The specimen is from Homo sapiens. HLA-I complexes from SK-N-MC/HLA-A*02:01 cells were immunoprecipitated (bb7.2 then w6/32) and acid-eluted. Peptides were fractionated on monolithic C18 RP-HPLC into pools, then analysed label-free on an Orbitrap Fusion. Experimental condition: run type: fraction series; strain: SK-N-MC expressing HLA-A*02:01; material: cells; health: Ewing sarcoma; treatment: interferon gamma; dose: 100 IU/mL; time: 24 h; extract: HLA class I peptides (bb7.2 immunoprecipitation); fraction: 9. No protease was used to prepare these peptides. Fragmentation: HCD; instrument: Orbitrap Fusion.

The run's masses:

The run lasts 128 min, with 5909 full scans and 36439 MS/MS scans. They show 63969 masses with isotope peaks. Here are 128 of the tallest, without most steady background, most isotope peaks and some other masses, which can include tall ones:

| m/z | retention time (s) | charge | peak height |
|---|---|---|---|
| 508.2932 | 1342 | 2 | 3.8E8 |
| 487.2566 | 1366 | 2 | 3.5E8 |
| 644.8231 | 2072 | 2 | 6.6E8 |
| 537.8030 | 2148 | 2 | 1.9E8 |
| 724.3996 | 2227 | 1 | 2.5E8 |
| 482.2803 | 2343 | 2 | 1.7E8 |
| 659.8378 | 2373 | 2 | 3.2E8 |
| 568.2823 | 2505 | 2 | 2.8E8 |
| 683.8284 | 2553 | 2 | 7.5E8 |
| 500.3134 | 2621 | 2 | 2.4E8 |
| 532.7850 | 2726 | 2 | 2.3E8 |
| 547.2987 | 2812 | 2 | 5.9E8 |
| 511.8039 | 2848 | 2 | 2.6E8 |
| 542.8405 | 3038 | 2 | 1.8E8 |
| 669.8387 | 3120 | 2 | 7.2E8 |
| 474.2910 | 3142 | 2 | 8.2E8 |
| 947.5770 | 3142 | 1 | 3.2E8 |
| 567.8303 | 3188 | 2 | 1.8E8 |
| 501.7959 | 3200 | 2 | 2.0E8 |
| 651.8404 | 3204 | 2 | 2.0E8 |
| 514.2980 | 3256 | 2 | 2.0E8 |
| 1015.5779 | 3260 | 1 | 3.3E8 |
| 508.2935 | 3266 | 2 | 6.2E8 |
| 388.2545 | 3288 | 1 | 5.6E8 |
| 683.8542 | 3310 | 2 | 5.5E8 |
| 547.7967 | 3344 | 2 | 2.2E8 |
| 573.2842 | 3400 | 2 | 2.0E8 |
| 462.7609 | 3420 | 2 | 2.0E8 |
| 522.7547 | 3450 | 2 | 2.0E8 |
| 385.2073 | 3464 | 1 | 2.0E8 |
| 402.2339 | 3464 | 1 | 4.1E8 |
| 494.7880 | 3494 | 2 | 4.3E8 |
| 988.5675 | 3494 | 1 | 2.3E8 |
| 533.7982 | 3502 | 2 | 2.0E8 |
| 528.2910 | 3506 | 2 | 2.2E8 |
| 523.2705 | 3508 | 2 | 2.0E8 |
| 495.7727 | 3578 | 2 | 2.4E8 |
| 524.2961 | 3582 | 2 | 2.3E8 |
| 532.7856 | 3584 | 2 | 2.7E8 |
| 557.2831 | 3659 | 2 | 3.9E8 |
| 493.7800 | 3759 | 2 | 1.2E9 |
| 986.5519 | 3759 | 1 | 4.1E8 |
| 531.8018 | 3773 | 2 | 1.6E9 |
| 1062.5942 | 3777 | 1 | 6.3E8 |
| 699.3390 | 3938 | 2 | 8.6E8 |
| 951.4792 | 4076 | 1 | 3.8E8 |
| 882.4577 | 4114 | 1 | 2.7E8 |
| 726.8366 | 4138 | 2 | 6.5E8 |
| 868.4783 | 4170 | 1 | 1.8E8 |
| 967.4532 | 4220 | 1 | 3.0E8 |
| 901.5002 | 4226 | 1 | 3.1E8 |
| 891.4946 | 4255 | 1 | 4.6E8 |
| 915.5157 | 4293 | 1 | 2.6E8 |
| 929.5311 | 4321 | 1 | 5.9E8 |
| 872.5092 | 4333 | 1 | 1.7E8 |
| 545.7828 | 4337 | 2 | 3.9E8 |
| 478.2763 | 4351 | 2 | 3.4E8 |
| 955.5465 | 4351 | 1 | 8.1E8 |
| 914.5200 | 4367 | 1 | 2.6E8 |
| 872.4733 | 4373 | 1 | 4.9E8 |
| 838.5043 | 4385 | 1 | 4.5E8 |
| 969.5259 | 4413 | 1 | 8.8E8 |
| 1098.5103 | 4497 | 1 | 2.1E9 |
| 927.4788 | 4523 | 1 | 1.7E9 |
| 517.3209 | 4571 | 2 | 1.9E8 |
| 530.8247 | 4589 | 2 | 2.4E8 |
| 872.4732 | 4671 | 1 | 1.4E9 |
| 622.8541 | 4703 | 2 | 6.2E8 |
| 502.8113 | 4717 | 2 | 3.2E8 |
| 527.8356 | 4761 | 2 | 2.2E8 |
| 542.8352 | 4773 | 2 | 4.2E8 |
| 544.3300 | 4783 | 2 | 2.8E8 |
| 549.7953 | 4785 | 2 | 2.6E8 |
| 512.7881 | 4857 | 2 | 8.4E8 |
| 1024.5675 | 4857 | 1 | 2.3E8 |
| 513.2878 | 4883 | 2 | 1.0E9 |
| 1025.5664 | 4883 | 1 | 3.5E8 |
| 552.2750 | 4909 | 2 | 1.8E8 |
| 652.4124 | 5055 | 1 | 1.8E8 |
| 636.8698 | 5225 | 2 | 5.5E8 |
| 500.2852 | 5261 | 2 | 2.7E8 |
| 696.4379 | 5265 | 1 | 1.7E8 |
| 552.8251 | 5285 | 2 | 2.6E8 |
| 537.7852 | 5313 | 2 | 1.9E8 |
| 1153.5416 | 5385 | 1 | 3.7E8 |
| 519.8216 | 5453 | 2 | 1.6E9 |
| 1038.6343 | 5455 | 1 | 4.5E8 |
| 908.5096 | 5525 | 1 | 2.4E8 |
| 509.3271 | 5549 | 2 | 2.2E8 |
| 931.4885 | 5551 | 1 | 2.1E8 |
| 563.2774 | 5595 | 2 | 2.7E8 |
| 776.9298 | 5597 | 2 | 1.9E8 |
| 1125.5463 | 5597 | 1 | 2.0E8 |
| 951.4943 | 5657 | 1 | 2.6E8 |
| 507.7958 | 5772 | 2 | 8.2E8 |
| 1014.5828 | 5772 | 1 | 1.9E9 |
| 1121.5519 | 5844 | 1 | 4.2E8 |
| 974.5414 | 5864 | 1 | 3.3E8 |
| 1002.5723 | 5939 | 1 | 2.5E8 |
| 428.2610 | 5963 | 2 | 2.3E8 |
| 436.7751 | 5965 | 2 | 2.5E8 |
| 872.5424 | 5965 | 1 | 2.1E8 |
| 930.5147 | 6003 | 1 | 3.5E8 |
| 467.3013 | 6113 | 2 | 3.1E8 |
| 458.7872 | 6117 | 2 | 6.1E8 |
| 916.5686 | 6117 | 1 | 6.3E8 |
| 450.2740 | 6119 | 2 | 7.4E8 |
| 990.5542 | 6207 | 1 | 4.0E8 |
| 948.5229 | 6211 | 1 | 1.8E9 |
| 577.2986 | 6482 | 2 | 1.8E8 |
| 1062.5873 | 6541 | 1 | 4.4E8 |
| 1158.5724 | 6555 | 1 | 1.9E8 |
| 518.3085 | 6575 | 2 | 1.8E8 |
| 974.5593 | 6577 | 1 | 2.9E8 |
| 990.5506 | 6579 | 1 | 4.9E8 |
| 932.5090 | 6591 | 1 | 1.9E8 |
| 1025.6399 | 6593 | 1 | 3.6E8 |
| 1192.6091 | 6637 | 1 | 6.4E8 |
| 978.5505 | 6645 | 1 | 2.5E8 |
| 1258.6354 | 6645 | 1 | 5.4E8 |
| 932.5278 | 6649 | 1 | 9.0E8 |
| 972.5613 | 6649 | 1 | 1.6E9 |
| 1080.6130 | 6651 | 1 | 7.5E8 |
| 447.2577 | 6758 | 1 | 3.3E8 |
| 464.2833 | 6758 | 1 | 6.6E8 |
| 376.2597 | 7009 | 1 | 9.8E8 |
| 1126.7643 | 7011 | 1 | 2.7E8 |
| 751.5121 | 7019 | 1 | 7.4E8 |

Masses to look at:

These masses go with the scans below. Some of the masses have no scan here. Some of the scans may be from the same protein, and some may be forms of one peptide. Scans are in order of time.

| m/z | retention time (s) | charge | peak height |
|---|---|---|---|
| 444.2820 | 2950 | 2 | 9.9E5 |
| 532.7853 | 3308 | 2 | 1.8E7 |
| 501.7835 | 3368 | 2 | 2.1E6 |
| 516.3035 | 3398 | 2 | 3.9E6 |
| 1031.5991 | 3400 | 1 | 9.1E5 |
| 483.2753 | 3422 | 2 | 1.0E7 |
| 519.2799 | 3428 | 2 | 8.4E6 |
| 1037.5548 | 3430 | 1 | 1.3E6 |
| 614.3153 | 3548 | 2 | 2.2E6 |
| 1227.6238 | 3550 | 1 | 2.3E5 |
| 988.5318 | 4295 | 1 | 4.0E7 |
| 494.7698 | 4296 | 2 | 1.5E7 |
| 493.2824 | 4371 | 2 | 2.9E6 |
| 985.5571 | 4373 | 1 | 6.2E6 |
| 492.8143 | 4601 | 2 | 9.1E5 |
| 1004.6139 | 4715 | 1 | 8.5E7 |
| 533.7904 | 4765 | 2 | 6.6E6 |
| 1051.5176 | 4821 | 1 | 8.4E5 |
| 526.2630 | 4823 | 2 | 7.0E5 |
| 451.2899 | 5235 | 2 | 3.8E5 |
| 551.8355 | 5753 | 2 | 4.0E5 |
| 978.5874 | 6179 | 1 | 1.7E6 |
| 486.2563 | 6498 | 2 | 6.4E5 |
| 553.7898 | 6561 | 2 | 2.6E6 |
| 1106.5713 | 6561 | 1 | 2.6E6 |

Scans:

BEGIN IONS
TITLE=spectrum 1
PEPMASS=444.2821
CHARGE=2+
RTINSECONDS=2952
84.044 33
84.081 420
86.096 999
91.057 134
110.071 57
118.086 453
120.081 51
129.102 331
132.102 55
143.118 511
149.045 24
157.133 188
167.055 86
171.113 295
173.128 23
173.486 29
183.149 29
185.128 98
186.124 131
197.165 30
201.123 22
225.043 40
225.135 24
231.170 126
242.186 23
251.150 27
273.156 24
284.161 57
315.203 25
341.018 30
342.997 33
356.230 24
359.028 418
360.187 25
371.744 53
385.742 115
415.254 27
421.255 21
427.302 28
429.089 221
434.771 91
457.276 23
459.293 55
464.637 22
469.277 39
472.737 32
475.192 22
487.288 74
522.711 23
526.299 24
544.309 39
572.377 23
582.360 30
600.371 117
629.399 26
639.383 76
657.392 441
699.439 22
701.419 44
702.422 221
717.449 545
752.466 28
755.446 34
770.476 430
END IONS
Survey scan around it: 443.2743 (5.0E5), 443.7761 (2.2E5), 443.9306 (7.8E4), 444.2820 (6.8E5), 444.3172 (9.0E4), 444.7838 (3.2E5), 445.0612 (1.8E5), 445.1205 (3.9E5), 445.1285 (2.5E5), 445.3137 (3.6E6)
Candidates, best first:
1. AVGKTSLLV	99%
Matched peaks: 118.086 y1+, 231.170 y2+, 717.449 y7+, 171.113 b2+, 356.230 b4+, 457.276 b5+, 544.309 b6+, 657.392 b7+, 770.476 b8+, 385.742 b8++, 699.439 y7-H2O+, 526.299 b6-H2O+, 639.383 b7-H2O+, 752.466 b8-H2O+, 143.118 a2+, 629.399 a7+, 173.128 int. SL-CO, 186.124 int. GK, 201.123 int. SL, 415.254 int. TSLL, 84.081 immonium K-NH3, 86.096 immonium L/I

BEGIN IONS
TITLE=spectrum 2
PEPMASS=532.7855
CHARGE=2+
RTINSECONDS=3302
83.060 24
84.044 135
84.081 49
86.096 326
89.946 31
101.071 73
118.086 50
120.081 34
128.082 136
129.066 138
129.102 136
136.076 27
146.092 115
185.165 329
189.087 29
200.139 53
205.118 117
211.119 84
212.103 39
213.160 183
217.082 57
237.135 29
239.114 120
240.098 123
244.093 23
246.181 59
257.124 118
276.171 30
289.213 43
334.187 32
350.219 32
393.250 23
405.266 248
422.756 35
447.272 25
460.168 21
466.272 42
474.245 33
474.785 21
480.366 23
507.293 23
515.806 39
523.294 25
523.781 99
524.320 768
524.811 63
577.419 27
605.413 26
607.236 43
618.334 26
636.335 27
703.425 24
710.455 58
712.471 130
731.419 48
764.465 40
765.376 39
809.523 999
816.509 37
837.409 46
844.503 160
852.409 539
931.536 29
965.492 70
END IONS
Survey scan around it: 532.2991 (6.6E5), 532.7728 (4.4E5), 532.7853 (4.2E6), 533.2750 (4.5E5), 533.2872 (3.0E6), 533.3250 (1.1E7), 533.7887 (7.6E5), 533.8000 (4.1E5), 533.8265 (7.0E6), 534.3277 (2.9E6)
Candidates, best first:
1. VLSEENFKV	99%
Matched peaks: 118.086 y1+, 246.181 y2+, 393.250 y3+, 507.293 y4+, 636.335 y5+, 765.376 y6+, 852.409 y7+, 965.492 y8+, 213.160 b2+, 474.245 b8++, 185.165 a2+, 523.781 parent-H2O++, 460.168 int. SEEN, 84.044 immonium E-H2O, 84.081 immonium K-NH3, 86.096 immonium L/I, 120.081 immonium F

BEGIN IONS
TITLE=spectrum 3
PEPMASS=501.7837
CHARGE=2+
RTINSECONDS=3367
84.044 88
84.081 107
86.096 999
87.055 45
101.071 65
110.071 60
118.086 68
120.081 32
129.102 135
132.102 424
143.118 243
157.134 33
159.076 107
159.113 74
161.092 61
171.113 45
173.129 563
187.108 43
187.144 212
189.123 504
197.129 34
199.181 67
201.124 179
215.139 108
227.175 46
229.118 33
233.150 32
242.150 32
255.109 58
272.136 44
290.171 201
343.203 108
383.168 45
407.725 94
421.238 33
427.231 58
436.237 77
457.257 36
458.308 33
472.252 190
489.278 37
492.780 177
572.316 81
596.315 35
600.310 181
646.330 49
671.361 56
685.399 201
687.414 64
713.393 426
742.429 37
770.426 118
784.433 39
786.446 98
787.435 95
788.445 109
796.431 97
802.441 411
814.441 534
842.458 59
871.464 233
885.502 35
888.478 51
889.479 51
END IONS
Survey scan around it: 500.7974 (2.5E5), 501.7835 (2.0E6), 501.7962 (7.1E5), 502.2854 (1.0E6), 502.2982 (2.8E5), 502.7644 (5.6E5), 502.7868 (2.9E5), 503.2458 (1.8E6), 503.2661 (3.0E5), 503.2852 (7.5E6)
Candidates, best first:
1. SLDRQLTGL	99%
Matched peaks: 132.102 y1+, 189.123 y2+, 290.171 y3+, 687.414 y6+, 802.441 y7+, 201.124 b2+, 472.252 b4+, 600.310 b5+, 713.393 b6+, 814.441 b7+, 407.725 b7++, 871.464 b8+, 436.237 b8++, 171.113 y2-H2O+, 784.433 y7-H2O+, 796.431 b7-H2O+, 427.231 b8-H2O++, 173.129 a2+, 572.316 a5+, 685.399 a6+, 786.446 a7+, 492.780 parent-H2O++, 159.076 int. TG, 187.144 int. LT-CO, 197.129 int. LT-H2O, 215.139 int. LT, 229.118 int. LD, 242.150 int. QL, 272.136 int. DR, 84.044 immonium Q-NH3, 86.096 immonium L/I, 101.071 immonium Q

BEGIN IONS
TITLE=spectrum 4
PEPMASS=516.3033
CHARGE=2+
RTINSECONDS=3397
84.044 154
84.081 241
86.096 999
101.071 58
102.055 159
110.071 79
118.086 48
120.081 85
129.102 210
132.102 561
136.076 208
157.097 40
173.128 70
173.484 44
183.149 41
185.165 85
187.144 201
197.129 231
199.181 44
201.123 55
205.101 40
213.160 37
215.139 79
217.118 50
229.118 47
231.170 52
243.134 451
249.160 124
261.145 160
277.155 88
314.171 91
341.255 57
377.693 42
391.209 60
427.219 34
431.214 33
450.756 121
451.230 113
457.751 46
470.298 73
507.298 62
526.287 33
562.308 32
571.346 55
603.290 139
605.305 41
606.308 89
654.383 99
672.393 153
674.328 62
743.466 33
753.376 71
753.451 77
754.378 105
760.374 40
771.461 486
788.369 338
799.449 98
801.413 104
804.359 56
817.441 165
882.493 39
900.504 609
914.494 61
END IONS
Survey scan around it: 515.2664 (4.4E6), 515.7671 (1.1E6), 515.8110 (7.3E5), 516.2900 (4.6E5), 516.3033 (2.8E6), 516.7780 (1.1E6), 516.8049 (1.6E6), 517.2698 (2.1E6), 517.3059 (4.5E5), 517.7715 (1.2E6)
Candidates, best first:
1. KVLETTVEI	99%
Matched peaks: 132.102 y1+, 261.145 y2+, 562.308 y5+, 341.255 b3+, 470.298 b4+, 571.346 b5+, 672.393 b6+, 771.461 b7+, 900.504 b8+, 450.756 b8++, 243.134 y2-H2O+, 654.383 b6-H2O+, 753.451 b7-H2O+, 882.493 b8-H2O+, 743.466 a7+, 507.298 parent-H2O++, 173.128 int. TV-CO, 185.165 int. VL-CO, 201.123 int. TV, 213.160 int. VL, 229.118 int. VE, 431.214 int. ETTV, 84.044 immonium E-H2O, 84.081 immonium K-NH3, 86.096 immonium L/I, 102.055 immonium E

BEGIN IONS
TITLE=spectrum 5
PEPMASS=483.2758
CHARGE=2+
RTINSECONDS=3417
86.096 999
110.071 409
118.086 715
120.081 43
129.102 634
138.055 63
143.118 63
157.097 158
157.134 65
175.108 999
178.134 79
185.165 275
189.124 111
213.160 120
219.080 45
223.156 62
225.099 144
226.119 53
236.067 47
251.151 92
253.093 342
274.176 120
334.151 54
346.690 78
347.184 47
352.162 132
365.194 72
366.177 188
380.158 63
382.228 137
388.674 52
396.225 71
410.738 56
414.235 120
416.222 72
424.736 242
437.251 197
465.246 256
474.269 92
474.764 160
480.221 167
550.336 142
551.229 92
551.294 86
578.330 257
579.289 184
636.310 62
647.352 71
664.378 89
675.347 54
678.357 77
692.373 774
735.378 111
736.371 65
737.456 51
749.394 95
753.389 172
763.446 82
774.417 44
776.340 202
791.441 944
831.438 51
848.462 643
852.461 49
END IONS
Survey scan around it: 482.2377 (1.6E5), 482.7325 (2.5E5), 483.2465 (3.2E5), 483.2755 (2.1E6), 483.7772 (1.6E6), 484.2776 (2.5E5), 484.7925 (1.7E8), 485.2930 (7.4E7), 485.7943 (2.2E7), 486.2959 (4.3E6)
Candidates, best first:
1. LVDHLNVGV	99%
Matched peaks: 118.086 y1+, 175.108 y2+, 274.176 y3+, 753.389 y7+, 852.461 y8+, 213.160 b2+, 465.246 b4+, 578.330 b5+, 692.373 b6+, 346.690 b6++, 791.441 b7+, 396.225 b7++, 848.462 b8+, 424.736 b8++, 157.097 y2-H2O+, 735.378 y7-H2O+, 675.347 b6-NH3+, 774.417 b7-NH3+, 831.438 b8-NH3+, 416.222 b8-NH3++, 185.165 a2+, 437.251 a4+, 550.336 a5+, 664.378 a6+, 763.446 a7+, 474.269 parent-H2O++, 474.764 parent-NH3++, 223.156 int. HL-CO, 225.099 int. DH-CO, 251.151 int. HL, 253.093 int. DH, 352.162 int. VDH, 365.194 int. HLN, 366.177 int. DHL, 480.221 int. DHLN, 86.096 immonium L/I, 110.071 immonium H

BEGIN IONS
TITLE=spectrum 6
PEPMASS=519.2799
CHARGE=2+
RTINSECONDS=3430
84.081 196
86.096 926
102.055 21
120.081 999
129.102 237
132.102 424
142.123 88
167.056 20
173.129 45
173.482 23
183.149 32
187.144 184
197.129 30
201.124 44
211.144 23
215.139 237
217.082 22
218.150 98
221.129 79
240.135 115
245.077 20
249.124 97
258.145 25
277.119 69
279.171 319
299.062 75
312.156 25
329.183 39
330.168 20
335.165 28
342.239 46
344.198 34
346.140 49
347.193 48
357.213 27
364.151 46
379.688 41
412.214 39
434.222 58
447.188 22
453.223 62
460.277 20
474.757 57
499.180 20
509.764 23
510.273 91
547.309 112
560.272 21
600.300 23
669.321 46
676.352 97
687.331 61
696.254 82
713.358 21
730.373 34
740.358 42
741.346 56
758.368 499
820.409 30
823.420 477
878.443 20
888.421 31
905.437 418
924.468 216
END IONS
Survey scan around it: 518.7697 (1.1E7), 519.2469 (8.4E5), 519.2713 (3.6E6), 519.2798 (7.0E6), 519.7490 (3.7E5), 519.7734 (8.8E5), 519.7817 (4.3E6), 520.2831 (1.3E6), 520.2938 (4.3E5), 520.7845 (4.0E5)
Candidates, best first:
1. ITFESIEKA	99%
Matched peaks: 218.150 y2+, 347.193 y3+, 460.277 y4+, 547.309 y5+, 676.352 y6+, 823.420 y7+, 412.214 y7++, 924.468 y8+, 215.139 b2+, 820.409 b7+, 474.757 b8++, 201.124 y2-NH3+, 329.183 y3-H2O+, 330.168 y3-NH3+, 197.129 b2-H2O+, 344.198 b3-H2O+, 560.272 b5-H2O+, 187.144 a2+, 510.273 parent-H2O++, 217.082 int. ES, 221.129 int. TF-CO, 240.135 int. EK-H2O, 249.124 int. TF, 258.145 int. EK, 277.119 int. FE, 346.140 int. FES-H2O, 364.151 int. FES, 84.081 immonium K-NH3, 86.096 immonium L/I, 102.055 immonium E, 120.081 immonium F
Probably mixed in: KLDENSAFL, charge 2, m/z 518.77; its peaks: 132.102 y1+, 279.171 y2+, 357.213 b3+, 600.300 b5+, 687.331 b6+, 758.368 b7+, 905.437 b8+

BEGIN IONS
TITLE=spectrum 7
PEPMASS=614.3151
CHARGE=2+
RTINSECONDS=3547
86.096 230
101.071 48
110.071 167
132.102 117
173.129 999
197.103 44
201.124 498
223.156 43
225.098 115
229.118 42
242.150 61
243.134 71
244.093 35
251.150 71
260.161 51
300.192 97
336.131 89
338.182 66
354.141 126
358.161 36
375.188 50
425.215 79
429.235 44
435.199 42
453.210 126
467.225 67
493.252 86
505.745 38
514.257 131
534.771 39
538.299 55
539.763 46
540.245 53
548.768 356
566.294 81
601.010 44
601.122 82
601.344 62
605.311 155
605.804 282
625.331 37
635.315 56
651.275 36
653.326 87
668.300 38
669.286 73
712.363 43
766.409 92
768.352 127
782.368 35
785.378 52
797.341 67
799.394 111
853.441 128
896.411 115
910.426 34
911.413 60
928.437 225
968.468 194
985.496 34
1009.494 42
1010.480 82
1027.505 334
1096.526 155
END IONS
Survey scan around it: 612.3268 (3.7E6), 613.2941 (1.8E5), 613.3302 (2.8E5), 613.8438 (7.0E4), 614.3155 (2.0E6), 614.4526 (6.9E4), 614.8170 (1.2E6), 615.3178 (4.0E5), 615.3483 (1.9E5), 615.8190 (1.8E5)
Candidates, best first:
1. SLVESHLSDQL	99%
Matched peaks: 132.102 y1+, 260.161 y2+, 375.188 y3+, 712.363 y6+, 799.394 y7+, 928.437 y8+, 1027.505 y9+, 514.257 y9++, 201.124 b2+, 300.192 b3+, 429.235 b4+, 653.326 b6+, 766.409 b7+, 853.441 b8+, 968.468 b9+, 1096.526 b10+, 548.768 b10++, 242.150 y2-H2O+, 243.134 y2-NH3+, 358.161 y3-NH3+, 782.368 y7-NH3+, 910.426 y8-H2O+, 911.413 y8-NH3+, 1009.494 y9-H2O+, 1010.480 y9-NH3+, 505.745 y9-NH3++, 635.315 b6-H2O+, 539.763 b10-H2O++, 173.129 a2+, 625.331 a6+, 605.311 parent-H2O++, 605.804 parent-NH3++, 197.103 int. SH-CO, 223.156 int. HL-CO, 225.098 int. SH, 229.118 int. VE, 244.093 int. DQ, 251.150 int. HL, 336.131 int. ESH-H2O, 338.182 int. SHL, 354.141 int. ESH, 425.215 int. SHLS, 453.210 int. VESH, 467.225 int. ESHL, 86.096 immonium L/I, 101.071 immonium Q, 110.071 immonium H

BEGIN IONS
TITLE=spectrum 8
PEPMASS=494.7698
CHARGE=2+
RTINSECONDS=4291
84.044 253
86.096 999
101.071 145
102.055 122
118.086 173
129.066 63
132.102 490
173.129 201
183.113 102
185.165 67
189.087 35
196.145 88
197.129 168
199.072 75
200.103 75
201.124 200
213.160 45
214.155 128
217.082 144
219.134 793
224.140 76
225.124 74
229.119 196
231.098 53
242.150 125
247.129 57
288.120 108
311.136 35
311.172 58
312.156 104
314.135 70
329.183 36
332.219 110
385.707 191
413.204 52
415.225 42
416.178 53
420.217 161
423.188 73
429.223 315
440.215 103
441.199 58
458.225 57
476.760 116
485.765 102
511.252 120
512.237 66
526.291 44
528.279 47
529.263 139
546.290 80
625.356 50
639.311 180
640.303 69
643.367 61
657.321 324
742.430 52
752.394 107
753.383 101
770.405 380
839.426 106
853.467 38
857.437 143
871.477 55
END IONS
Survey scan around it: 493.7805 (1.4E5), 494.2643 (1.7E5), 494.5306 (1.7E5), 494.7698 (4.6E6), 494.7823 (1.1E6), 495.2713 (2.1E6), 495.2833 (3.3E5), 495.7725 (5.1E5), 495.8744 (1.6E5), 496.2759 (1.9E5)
Candidates, best first:
1. QLSEAQLSL	99%
Matched peaks: 132.102 y1+, 219.134 y2+, 332.219 y3+, 242.150 b2+, 329.183 b3+, 458.225 b4+, 529.263 b5+, 657.321 b6+, 770.405 b7+, 857.437 b8+, 201.124 y2-H2O+, 224.140 b2-H2O+, 225.124 b2-NH3+, 311.172 b3-H2O+, 312.156 b3-NH3+, 440.215 b4-H2O+, 441.199 b4-NH3+, 511.252 b5-H2O+, 512.237 b5-NH3+, 639.311 b6-H2O+, 752.394 b7-H2O+, 753.383 b7-NH3+, 839.426 b8-H2O+, 101.071 a1+, 214.155 a2+, 485.765 parent-H2O++, 189.087 int. SE-CO, 199.072 int. SE-H2O, 200.103 int. AQ, 217.082 int. SE, 288.120 int. SEA, 416.178 int. SEAQ, 84.044 immonium E-H2O, 86.096 immonium L/I, 102.055 immonium E

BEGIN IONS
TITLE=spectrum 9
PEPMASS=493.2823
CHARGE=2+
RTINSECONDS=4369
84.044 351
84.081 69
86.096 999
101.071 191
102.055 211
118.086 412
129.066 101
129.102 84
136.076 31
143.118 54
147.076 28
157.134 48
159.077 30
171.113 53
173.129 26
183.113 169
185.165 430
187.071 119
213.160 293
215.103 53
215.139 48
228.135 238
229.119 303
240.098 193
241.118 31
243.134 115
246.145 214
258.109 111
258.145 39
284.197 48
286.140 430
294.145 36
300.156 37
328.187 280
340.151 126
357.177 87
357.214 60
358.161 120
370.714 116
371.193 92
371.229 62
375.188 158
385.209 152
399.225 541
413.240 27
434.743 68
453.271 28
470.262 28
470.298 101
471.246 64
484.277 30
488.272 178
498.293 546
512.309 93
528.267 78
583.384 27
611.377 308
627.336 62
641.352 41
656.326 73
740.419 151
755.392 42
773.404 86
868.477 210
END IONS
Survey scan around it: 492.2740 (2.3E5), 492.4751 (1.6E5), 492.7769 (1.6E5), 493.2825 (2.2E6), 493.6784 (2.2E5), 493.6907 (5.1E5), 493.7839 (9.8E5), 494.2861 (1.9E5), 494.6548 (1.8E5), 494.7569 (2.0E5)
Candidates, best first:
1. IVDAVIEQV	99%
Matched peaks: 118.086 y1+, 246.145 y2+, 375.188 y3+, 488.272 y4+, 773.404 y7+, 213.160 b2+, 328.187 b3+, 399.225 b4+, 498.293 b5+, 611.377 b6+, 740.419 b7+, 868.477 b8+, 228.135 y2-H2O+, 229.119 y2-NH3+, 357.177 y3-H2O+, 358.161 y3-NH3+, 470.262 y4-H2O+, 471.246 y4-NH3+, 641.352 y6-NH3+, 755.392 y7-H2O+, 185.165 a2+, 371.229 a4+, 470.298 a5+, 583.384 a6+, 484.277 parent-H2O++, 143.118 int. AV-CO, 159.077 int. DA-CO, 171.113 int. AV, 187.071 int. DA, 215.103 int. VD, 215.139 int. IE-CO, 240.098 int. EQ-H2O, 243.134 int. IE, 258.109 int. EQ, 284.197 int. AVI, 286.140 int. VDA, 371.193 int. IEQ, 385.209 int. VDAV, 413.240 int. AVIE, 84.044 immonium E-H2O, 86.096 immonium L/I, 101.071 immonium Q, 102.055 immonium E

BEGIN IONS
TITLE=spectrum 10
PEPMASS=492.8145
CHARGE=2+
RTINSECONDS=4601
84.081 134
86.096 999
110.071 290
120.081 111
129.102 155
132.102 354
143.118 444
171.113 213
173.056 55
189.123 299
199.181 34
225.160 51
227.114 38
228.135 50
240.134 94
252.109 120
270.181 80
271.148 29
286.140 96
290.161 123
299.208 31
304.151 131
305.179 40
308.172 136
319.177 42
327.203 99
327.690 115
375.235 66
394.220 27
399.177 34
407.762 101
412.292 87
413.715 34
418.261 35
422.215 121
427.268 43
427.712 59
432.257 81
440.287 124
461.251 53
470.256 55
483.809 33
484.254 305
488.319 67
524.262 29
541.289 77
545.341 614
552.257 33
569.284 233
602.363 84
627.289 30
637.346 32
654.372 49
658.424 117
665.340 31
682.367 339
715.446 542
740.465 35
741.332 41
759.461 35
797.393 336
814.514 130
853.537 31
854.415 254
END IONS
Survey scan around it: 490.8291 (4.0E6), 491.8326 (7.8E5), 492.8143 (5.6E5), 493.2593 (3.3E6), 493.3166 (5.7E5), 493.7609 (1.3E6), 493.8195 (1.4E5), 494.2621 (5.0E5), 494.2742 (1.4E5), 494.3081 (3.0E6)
Candidates, best first:
1. GLVGIGLSRL	99%
Matched peaks: 132.102 y1+, 375.235 y3+, 488.319 y4+, 545.341 y5+, 658.424 y6+, 715.446 y7+, 814.514 y8+, 407.762 y8++, 171.113 b2+, 270.181 b3+, 327.203 b4+, 440.287 b5+, 427.268 b9++, 418.261 b9-H2O++, 143.118 a2+, 299.208 a4+, 412.292 a5+, 483.809 parent-H2O++, 228.135 int. GIG, 86.096 immonium L/I

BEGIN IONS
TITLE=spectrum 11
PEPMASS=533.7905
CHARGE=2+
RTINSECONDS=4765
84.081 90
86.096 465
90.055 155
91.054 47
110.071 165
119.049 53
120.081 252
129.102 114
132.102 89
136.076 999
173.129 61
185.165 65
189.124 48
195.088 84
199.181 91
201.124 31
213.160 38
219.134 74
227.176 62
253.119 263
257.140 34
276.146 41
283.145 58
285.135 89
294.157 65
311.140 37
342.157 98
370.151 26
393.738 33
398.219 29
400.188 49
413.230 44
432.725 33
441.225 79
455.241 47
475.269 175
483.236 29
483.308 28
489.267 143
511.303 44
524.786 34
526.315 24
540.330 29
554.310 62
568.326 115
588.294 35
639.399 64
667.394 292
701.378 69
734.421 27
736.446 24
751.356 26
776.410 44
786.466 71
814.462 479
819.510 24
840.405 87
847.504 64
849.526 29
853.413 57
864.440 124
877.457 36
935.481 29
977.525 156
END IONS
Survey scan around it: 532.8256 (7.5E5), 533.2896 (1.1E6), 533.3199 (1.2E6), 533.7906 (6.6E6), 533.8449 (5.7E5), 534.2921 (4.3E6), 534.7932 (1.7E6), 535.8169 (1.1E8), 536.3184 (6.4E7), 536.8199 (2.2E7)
Candidates, best first:
1. ILFHGVFYA	99%
Matched peaks: 90.055 y1+, 253.119 y2+, 400.188 y3+, 840.405 y7+, 227.176 b2+, 511.303 b4+, 568.326 b5+, 667.394 b6+, 814.462 b7+, 977.525 b8+, 489.267 b8++, 199.181 a2+, 483.308 a4+, 540.330 a5+, 639.399 a6+, 786.466 a7+, 524.786 parent-H2O++, 195.088 int. HG, 257.140 int. FH-CO, 283.145 int. FY-CO, 285.135 int. FH, 294.157 int. HGV, 311.140 int. FY, 342.157 int. FHG, 398.219 int. LFH, 441.225 int. FHGV, 455.241 int. LFHG, 86.096 immonium L/I, 110.071 immonium H, 120.081 immonium F, 136.076 immonium Y

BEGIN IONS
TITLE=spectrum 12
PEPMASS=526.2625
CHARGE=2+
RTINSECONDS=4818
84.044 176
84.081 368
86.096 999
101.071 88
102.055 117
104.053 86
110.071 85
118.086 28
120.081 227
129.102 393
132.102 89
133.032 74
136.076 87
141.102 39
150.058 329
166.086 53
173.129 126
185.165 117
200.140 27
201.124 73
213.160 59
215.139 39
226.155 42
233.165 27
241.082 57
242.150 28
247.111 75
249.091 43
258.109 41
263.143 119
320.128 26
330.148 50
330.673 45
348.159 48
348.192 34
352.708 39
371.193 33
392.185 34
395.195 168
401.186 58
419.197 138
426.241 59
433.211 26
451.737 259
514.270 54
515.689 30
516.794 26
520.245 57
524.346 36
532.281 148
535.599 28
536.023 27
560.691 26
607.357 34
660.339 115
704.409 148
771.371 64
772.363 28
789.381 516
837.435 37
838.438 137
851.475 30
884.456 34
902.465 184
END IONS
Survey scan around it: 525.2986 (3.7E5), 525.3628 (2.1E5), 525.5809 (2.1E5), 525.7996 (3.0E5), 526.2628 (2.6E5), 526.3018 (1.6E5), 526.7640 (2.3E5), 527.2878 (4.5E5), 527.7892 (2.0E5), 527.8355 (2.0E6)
Candidates, best first:
1. VM(+15.99)TAIQELM	99%
Matched peaks: 150.058 y1+, 263.143 y2+, 392.185 y3+, 520.245 y4+, 247.111 b2+, 348.159 b3+, 419.197 b4+, 532.281 b5+, 660.339 b6+, 789.381 b7+, 902.465 b8+, 330.148 b3-H2O+, 401.186 b4-H2O+, 514.270 b5-H2O+, 771.371 b7-H2O+, 884.456 b8-H2O+, 242.150 int. IQ, 249.091 int. M(+15.99)T, 258.109 int. QE, 320.128 int. M(+15.99)TA, 371.193 int. IQE, 433.211 int. M(+15.99)TAI, 84.044 immonium E-H2O, 86.096 immonium L/I, 101.071 immonium Q, 102.055 immonium E, 104.053 immonium M

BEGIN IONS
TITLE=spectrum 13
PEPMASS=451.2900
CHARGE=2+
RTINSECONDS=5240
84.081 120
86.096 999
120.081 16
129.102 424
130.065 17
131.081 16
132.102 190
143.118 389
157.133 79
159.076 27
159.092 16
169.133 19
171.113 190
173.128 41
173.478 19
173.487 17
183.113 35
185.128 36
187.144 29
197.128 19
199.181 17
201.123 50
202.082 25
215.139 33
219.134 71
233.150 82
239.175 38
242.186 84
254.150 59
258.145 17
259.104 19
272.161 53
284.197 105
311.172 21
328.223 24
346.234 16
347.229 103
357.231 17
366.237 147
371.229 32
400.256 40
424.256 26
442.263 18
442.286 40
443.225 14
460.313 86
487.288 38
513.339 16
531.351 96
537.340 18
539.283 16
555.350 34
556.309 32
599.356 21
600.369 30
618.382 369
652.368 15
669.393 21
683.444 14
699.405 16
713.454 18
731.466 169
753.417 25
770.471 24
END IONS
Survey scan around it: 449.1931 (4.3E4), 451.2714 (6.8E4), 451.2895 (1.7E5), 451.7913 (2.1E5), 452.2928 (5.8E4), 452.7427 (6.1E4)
Candidates, best first:
1. GLLSALKSL	99%
Matched peaks: 132.102 y1+, 219.134 y2+, 347.229 y3+, 460.313 y4+, 531.351 y5+, 618.382 y6+, 731.466 y7+, 366.237 y7++, 171.113 b2+, 284.197 b3+, 371.229 b4+, 442.263 b5+, 555.350 b6+, 683.444 b7+, 770.471 b8+, 201.123 y2-H2O+, 513.339 y5-H2O+, 600.369 y6-H2O+, 713.454 y7-H2O+, 357.231 y7-H2O++, 424.256 b5-H2O+, 537.340 b6-H2O+, 143.118 a2+, 442.286 parent-H2O++, 131.081 int. SA-CO, 157.133 int. AL-CO, 159.076 int. SA, 185.128 int. AL, 242.186 int. LK, 254.150 int. LSA-H2O, 272.161 int. LSA, 400.256 int. SALK, 84.081 immonium K-NH3, 86.096 immonium L/I

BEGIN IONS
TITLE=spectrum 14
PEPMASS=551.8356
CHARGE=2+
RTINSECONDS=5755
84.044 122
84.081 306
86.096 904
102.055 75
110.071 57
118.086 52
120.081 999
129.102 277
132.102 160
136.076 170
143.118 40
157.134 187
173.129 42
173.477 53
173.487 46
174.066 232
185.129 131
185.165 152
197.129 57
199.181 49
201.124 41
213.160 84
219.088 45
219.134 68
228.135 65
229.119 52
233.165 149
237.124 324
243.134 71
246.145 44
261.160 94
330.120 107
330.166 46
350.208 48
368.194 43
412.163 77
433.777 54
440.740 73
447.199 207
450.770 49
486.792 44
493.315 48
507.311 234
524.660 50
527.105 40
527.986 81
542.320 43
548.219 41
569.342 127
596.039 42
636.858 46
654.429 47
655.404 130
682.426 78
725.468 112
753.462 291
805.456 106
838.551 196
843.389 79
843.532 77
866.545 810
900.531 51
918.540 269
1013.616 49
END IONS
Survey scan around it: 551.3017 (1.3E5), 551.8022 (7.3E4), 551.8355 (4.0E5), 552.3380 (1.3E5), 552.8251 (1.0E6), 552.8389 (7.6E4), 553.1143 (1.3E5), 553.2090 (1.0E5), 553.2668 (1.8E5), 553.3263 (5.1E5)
Candidates, best first:
1. ALIDRLALFA	99%
Matched peaks: 237.124 y2+, 350.208 y3+, 805.456 y7+, 918.540 y8+, 185.129 b2+, 569.342 b5+, 682.426 b6+, 753.462 b7+, 866.545 b8+, 433.777 b8++, 1013.616 b9+, 507.311 b9++, 900.531 y8-H2O+, 450.770 y8-H2O++, 157.134 a2+, 654.429 a6+, 725.468 a7+, 838.551 a8+, 201.124 int. ID-CO, 229.119 int. ID, 233.165 int. LF-CO, 261.160 int. LF, 86.096 immonium L/I, 120.081 immonium F

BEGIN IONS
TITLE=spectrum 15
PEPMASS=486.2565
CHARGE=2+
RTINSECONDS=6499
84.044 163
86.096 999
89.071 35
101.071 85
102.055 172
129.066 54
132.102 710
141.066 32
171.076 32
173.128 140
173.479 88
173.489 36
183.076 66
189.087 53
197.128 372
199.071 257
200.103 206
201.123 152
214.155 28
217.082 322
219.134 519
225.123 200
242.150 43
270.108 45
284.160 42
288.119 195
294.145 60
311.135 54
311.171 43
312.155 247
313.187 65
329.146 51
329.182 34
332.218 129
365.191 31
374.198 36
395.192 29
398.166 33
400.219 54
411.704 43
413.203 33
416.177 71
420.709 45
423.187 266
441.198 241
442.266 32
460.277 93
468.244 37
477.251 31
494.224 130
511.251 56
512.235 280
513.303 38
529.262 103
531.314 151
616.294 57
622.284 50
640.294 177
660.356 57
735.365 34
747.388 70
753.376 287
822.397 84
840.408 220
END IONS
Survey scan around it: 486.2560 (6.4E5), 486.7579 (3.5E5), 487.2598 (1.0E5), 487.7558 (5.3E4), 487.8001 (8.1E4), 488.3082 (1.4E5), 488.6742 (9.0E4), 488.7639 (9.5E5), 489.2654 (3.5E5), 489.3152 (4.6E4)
Compared with scan 8, the neutral mass is about 17.03 Da lighter. Recurring here: scan 8's y1+, y2+ and y3+. Shifted by that mass: scan 8's b2+ to 225.123, b3+ to 312.155, b4+ to 441.198, b5+ to 512.235, b6+ to 640.294.
Candidates, best first:
1. (-17.03)-QLSEAQLSL	99%
Matched peaks: 132.102 y1+, 219.134 y2+, 332.218 y3+, 460.277 y4+, 531.314 y5+, 660.356 y6+, 747.388 y7+, 225.123 b2+, 312.155 b3+, 441.198 b4+, 512.235 b5+, 640.294 b6+, 753.376 b7+, 840.408 b8+, 201.123 y2-H2O+, 442.266 y4-H2O+, 513.303 y5-H2O+, 294.145 b3-H2O+, 423.187 b4-H2O+, 494.224 b5-H2O+, 622.284 b6-H2O+, 735.365 b7-H2O+, 822.397 b8-H2O+, 84.044 a1+, 197.128 a2+, 284.160 a3+, 413.203 a4+, 477.251 parent-H2O++, 189.087 int. SE-CO, 199.071 int. SE-H2O, 200.103 int. AQ, 214.155 int. QL-CO, 217.082 int. SE, 242.150 int. QL, 270.108 int. SEA-H2O, 288.119 int. SEA, 311.135 int. EAQ-H2O, 311.171 int. QLS-H2O, 313.187 int. AQL, 329.146 int. EAQ, 329.182 int. QLS, 400.219 int. AQLS, 416.177 int. SEAQ, 86.096 immonium L/I, 101.071 immonium Q, 102.055 immonium E

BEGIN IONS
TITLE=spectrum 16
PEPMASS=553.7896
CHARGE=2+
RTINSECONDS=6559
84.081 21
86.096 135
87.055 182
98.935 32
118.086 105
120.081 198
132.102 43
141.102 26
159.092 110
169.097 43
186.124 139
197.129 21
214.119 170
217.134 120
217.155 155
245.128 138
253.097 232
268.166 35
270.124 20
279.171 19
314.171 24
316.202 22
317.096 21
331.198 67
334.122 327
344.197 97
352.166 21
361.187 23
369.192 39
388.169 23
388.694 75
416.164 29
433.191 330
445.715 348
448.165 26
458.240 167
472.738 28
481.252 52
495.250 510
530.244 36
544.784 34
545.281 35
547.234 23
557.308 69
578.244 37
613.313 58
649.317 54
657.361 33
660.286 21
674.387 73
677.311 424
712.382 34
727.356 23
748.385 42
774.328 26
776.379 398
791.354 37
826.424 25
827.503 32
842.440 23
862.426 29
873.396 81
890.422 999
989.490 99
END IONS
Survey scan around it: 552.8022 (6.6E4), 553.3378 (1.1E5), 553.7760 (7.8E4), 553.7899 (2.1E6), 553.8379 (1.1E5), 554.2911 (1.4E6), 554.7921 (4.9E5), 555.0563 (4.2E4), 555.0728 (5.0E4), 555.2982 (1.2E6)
Candidates, best first:
1. WM(+15.99)VPFVNVV	99%
Matched peaks: 118.086 y1+, 217.155 y2+, 331.198 y3+, 674.387 y6+, 334.122 b2+, 433.191 b3+, 530.244 b4+, 677.311 b5+, 776.379 b6+, 890.422 b7+, 989.490 b8+, 314.171 y3-NH3+, 657.361 y6-NH3+, 270.124 b2-CH4SO+, 369.192 b3-CH4SO+, 613.313 b5-CH4SO+, 712.382 b6-CH4SO+, 826.424 b7-CH4SO+, 873.396 b7-NH3+, 649.317 a5+, 748.385 a6+, 862.426 a7+, 544.784 parent-H2O++, 186.124 int. VN-CO, 197.129 int. VP, 214.119 int. VN, 217.134 int. PF-CO, 245.128 int. PF, 344.197 int. VPF, 361.187 int. FVN, 458.240 int. PFVN, 557.308 int. PFVNV, 87.055 immonium N, 120.081 immonium F, 159.092 immonium W, 545.281 parent-H2O++ isotope

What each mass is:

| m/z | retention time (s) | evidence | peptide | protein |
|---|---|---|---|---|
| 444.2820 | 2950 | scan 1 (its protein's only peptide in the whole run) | AVGKTSLLV | RHOH (rests on one peptide) |
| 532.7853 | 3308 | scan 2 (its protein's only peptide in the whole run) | VLSEENFKV | ZC3HAV1 (rests on one peptide) |
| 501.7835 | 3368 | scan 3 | SLDRQLTGL | COG7 |
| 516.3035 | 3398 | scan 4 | KVLETTVEI | VPS35 |
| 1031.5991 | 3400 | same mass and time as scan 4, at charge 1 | KVLETTVEI | VPS35 |
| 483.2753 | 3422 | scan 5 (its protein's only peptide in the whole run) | LVDHLNVGV | BLOC1S1 (rests on one peptide) |
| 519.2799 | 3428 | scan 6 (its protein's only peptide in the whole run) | ITFESIEKA | PLGRKT (rests on one peptide) |
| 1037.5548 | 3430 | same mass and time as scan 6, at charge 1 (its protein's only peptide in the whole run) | ITFESIEKA | PLGRKT (rests on one peptide) |
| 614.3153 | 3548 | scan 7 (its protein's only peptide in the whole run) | SLVESHLSDQL | EMC10 (rests on one peptide) |
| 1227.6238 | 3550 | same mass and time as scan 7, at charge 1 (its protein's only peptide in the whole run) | SLVESHLSDQL | EMC10 (rests on one peptide) |
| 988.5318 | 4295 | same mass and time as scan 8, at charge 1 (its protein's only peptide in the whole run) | QLSEAQLSL | NFE2L1 (rests on one peptide) |
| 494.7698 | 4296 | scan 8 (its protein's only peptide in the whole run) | QLSEAQLSL | NFE2L1 (rests on one peptide) |
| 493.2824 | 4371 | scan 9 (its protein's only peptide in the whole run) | IVDAVIEQV | AKAP13 (rests on one peptide) |
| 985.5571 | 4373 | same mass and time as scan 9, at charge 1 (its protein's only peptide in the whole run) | IVDAVIEQV | AKAP13 (rests on one peptide) |
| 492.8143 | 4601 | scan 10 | GLVGIGLSRL | FDFT1 |
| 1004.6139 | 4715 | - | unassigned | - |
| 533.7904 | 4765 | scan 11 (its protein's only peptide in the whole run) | ILFHGVFYA | COA1 (rests on one peptide) |
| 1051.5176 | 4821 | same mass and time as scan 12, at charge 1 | VM(+15.99)TAIQELM | HOOK1 (or a close relative) |
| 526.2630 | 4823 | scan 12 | VM(+15.99)TAIQELM | HOOK1 (or a close relative) |
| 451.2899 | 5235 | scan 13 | GLLSALKSL | COG7 |
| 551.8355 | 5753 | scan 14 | ALIDRLALFA | VPS35 |
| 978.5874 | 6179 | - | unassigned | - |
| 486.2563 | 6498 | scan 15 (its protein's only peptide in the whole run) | (-17.03)-QLSEAQLSL | NFE2L1 (rests on one peptide) |
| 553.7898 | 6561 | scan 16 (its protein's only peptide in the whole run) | WM(+15.99)VPFVNVV | CCNE2 (rests on one peptide) |
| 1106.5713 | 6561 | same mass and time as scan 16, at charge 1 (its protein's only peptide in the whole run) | WM(+15.99)VPFVNVV | CCNE2 (rests on one peptide) |

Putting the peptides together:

- Scans 3 and 13: 2 peptides of Conserved oligomeric Golgi complex subunit 7 (COG7, P83436). These scans cover residues 245-253 and 420-428 of its 770 residues.
- Scans 4 and 14: 2 peptides of Vacuolar protein sorting-associated protein 35 (VPS35, Q96QK1). These scans cover residues 301-310 and 371-379 of its 796 residues.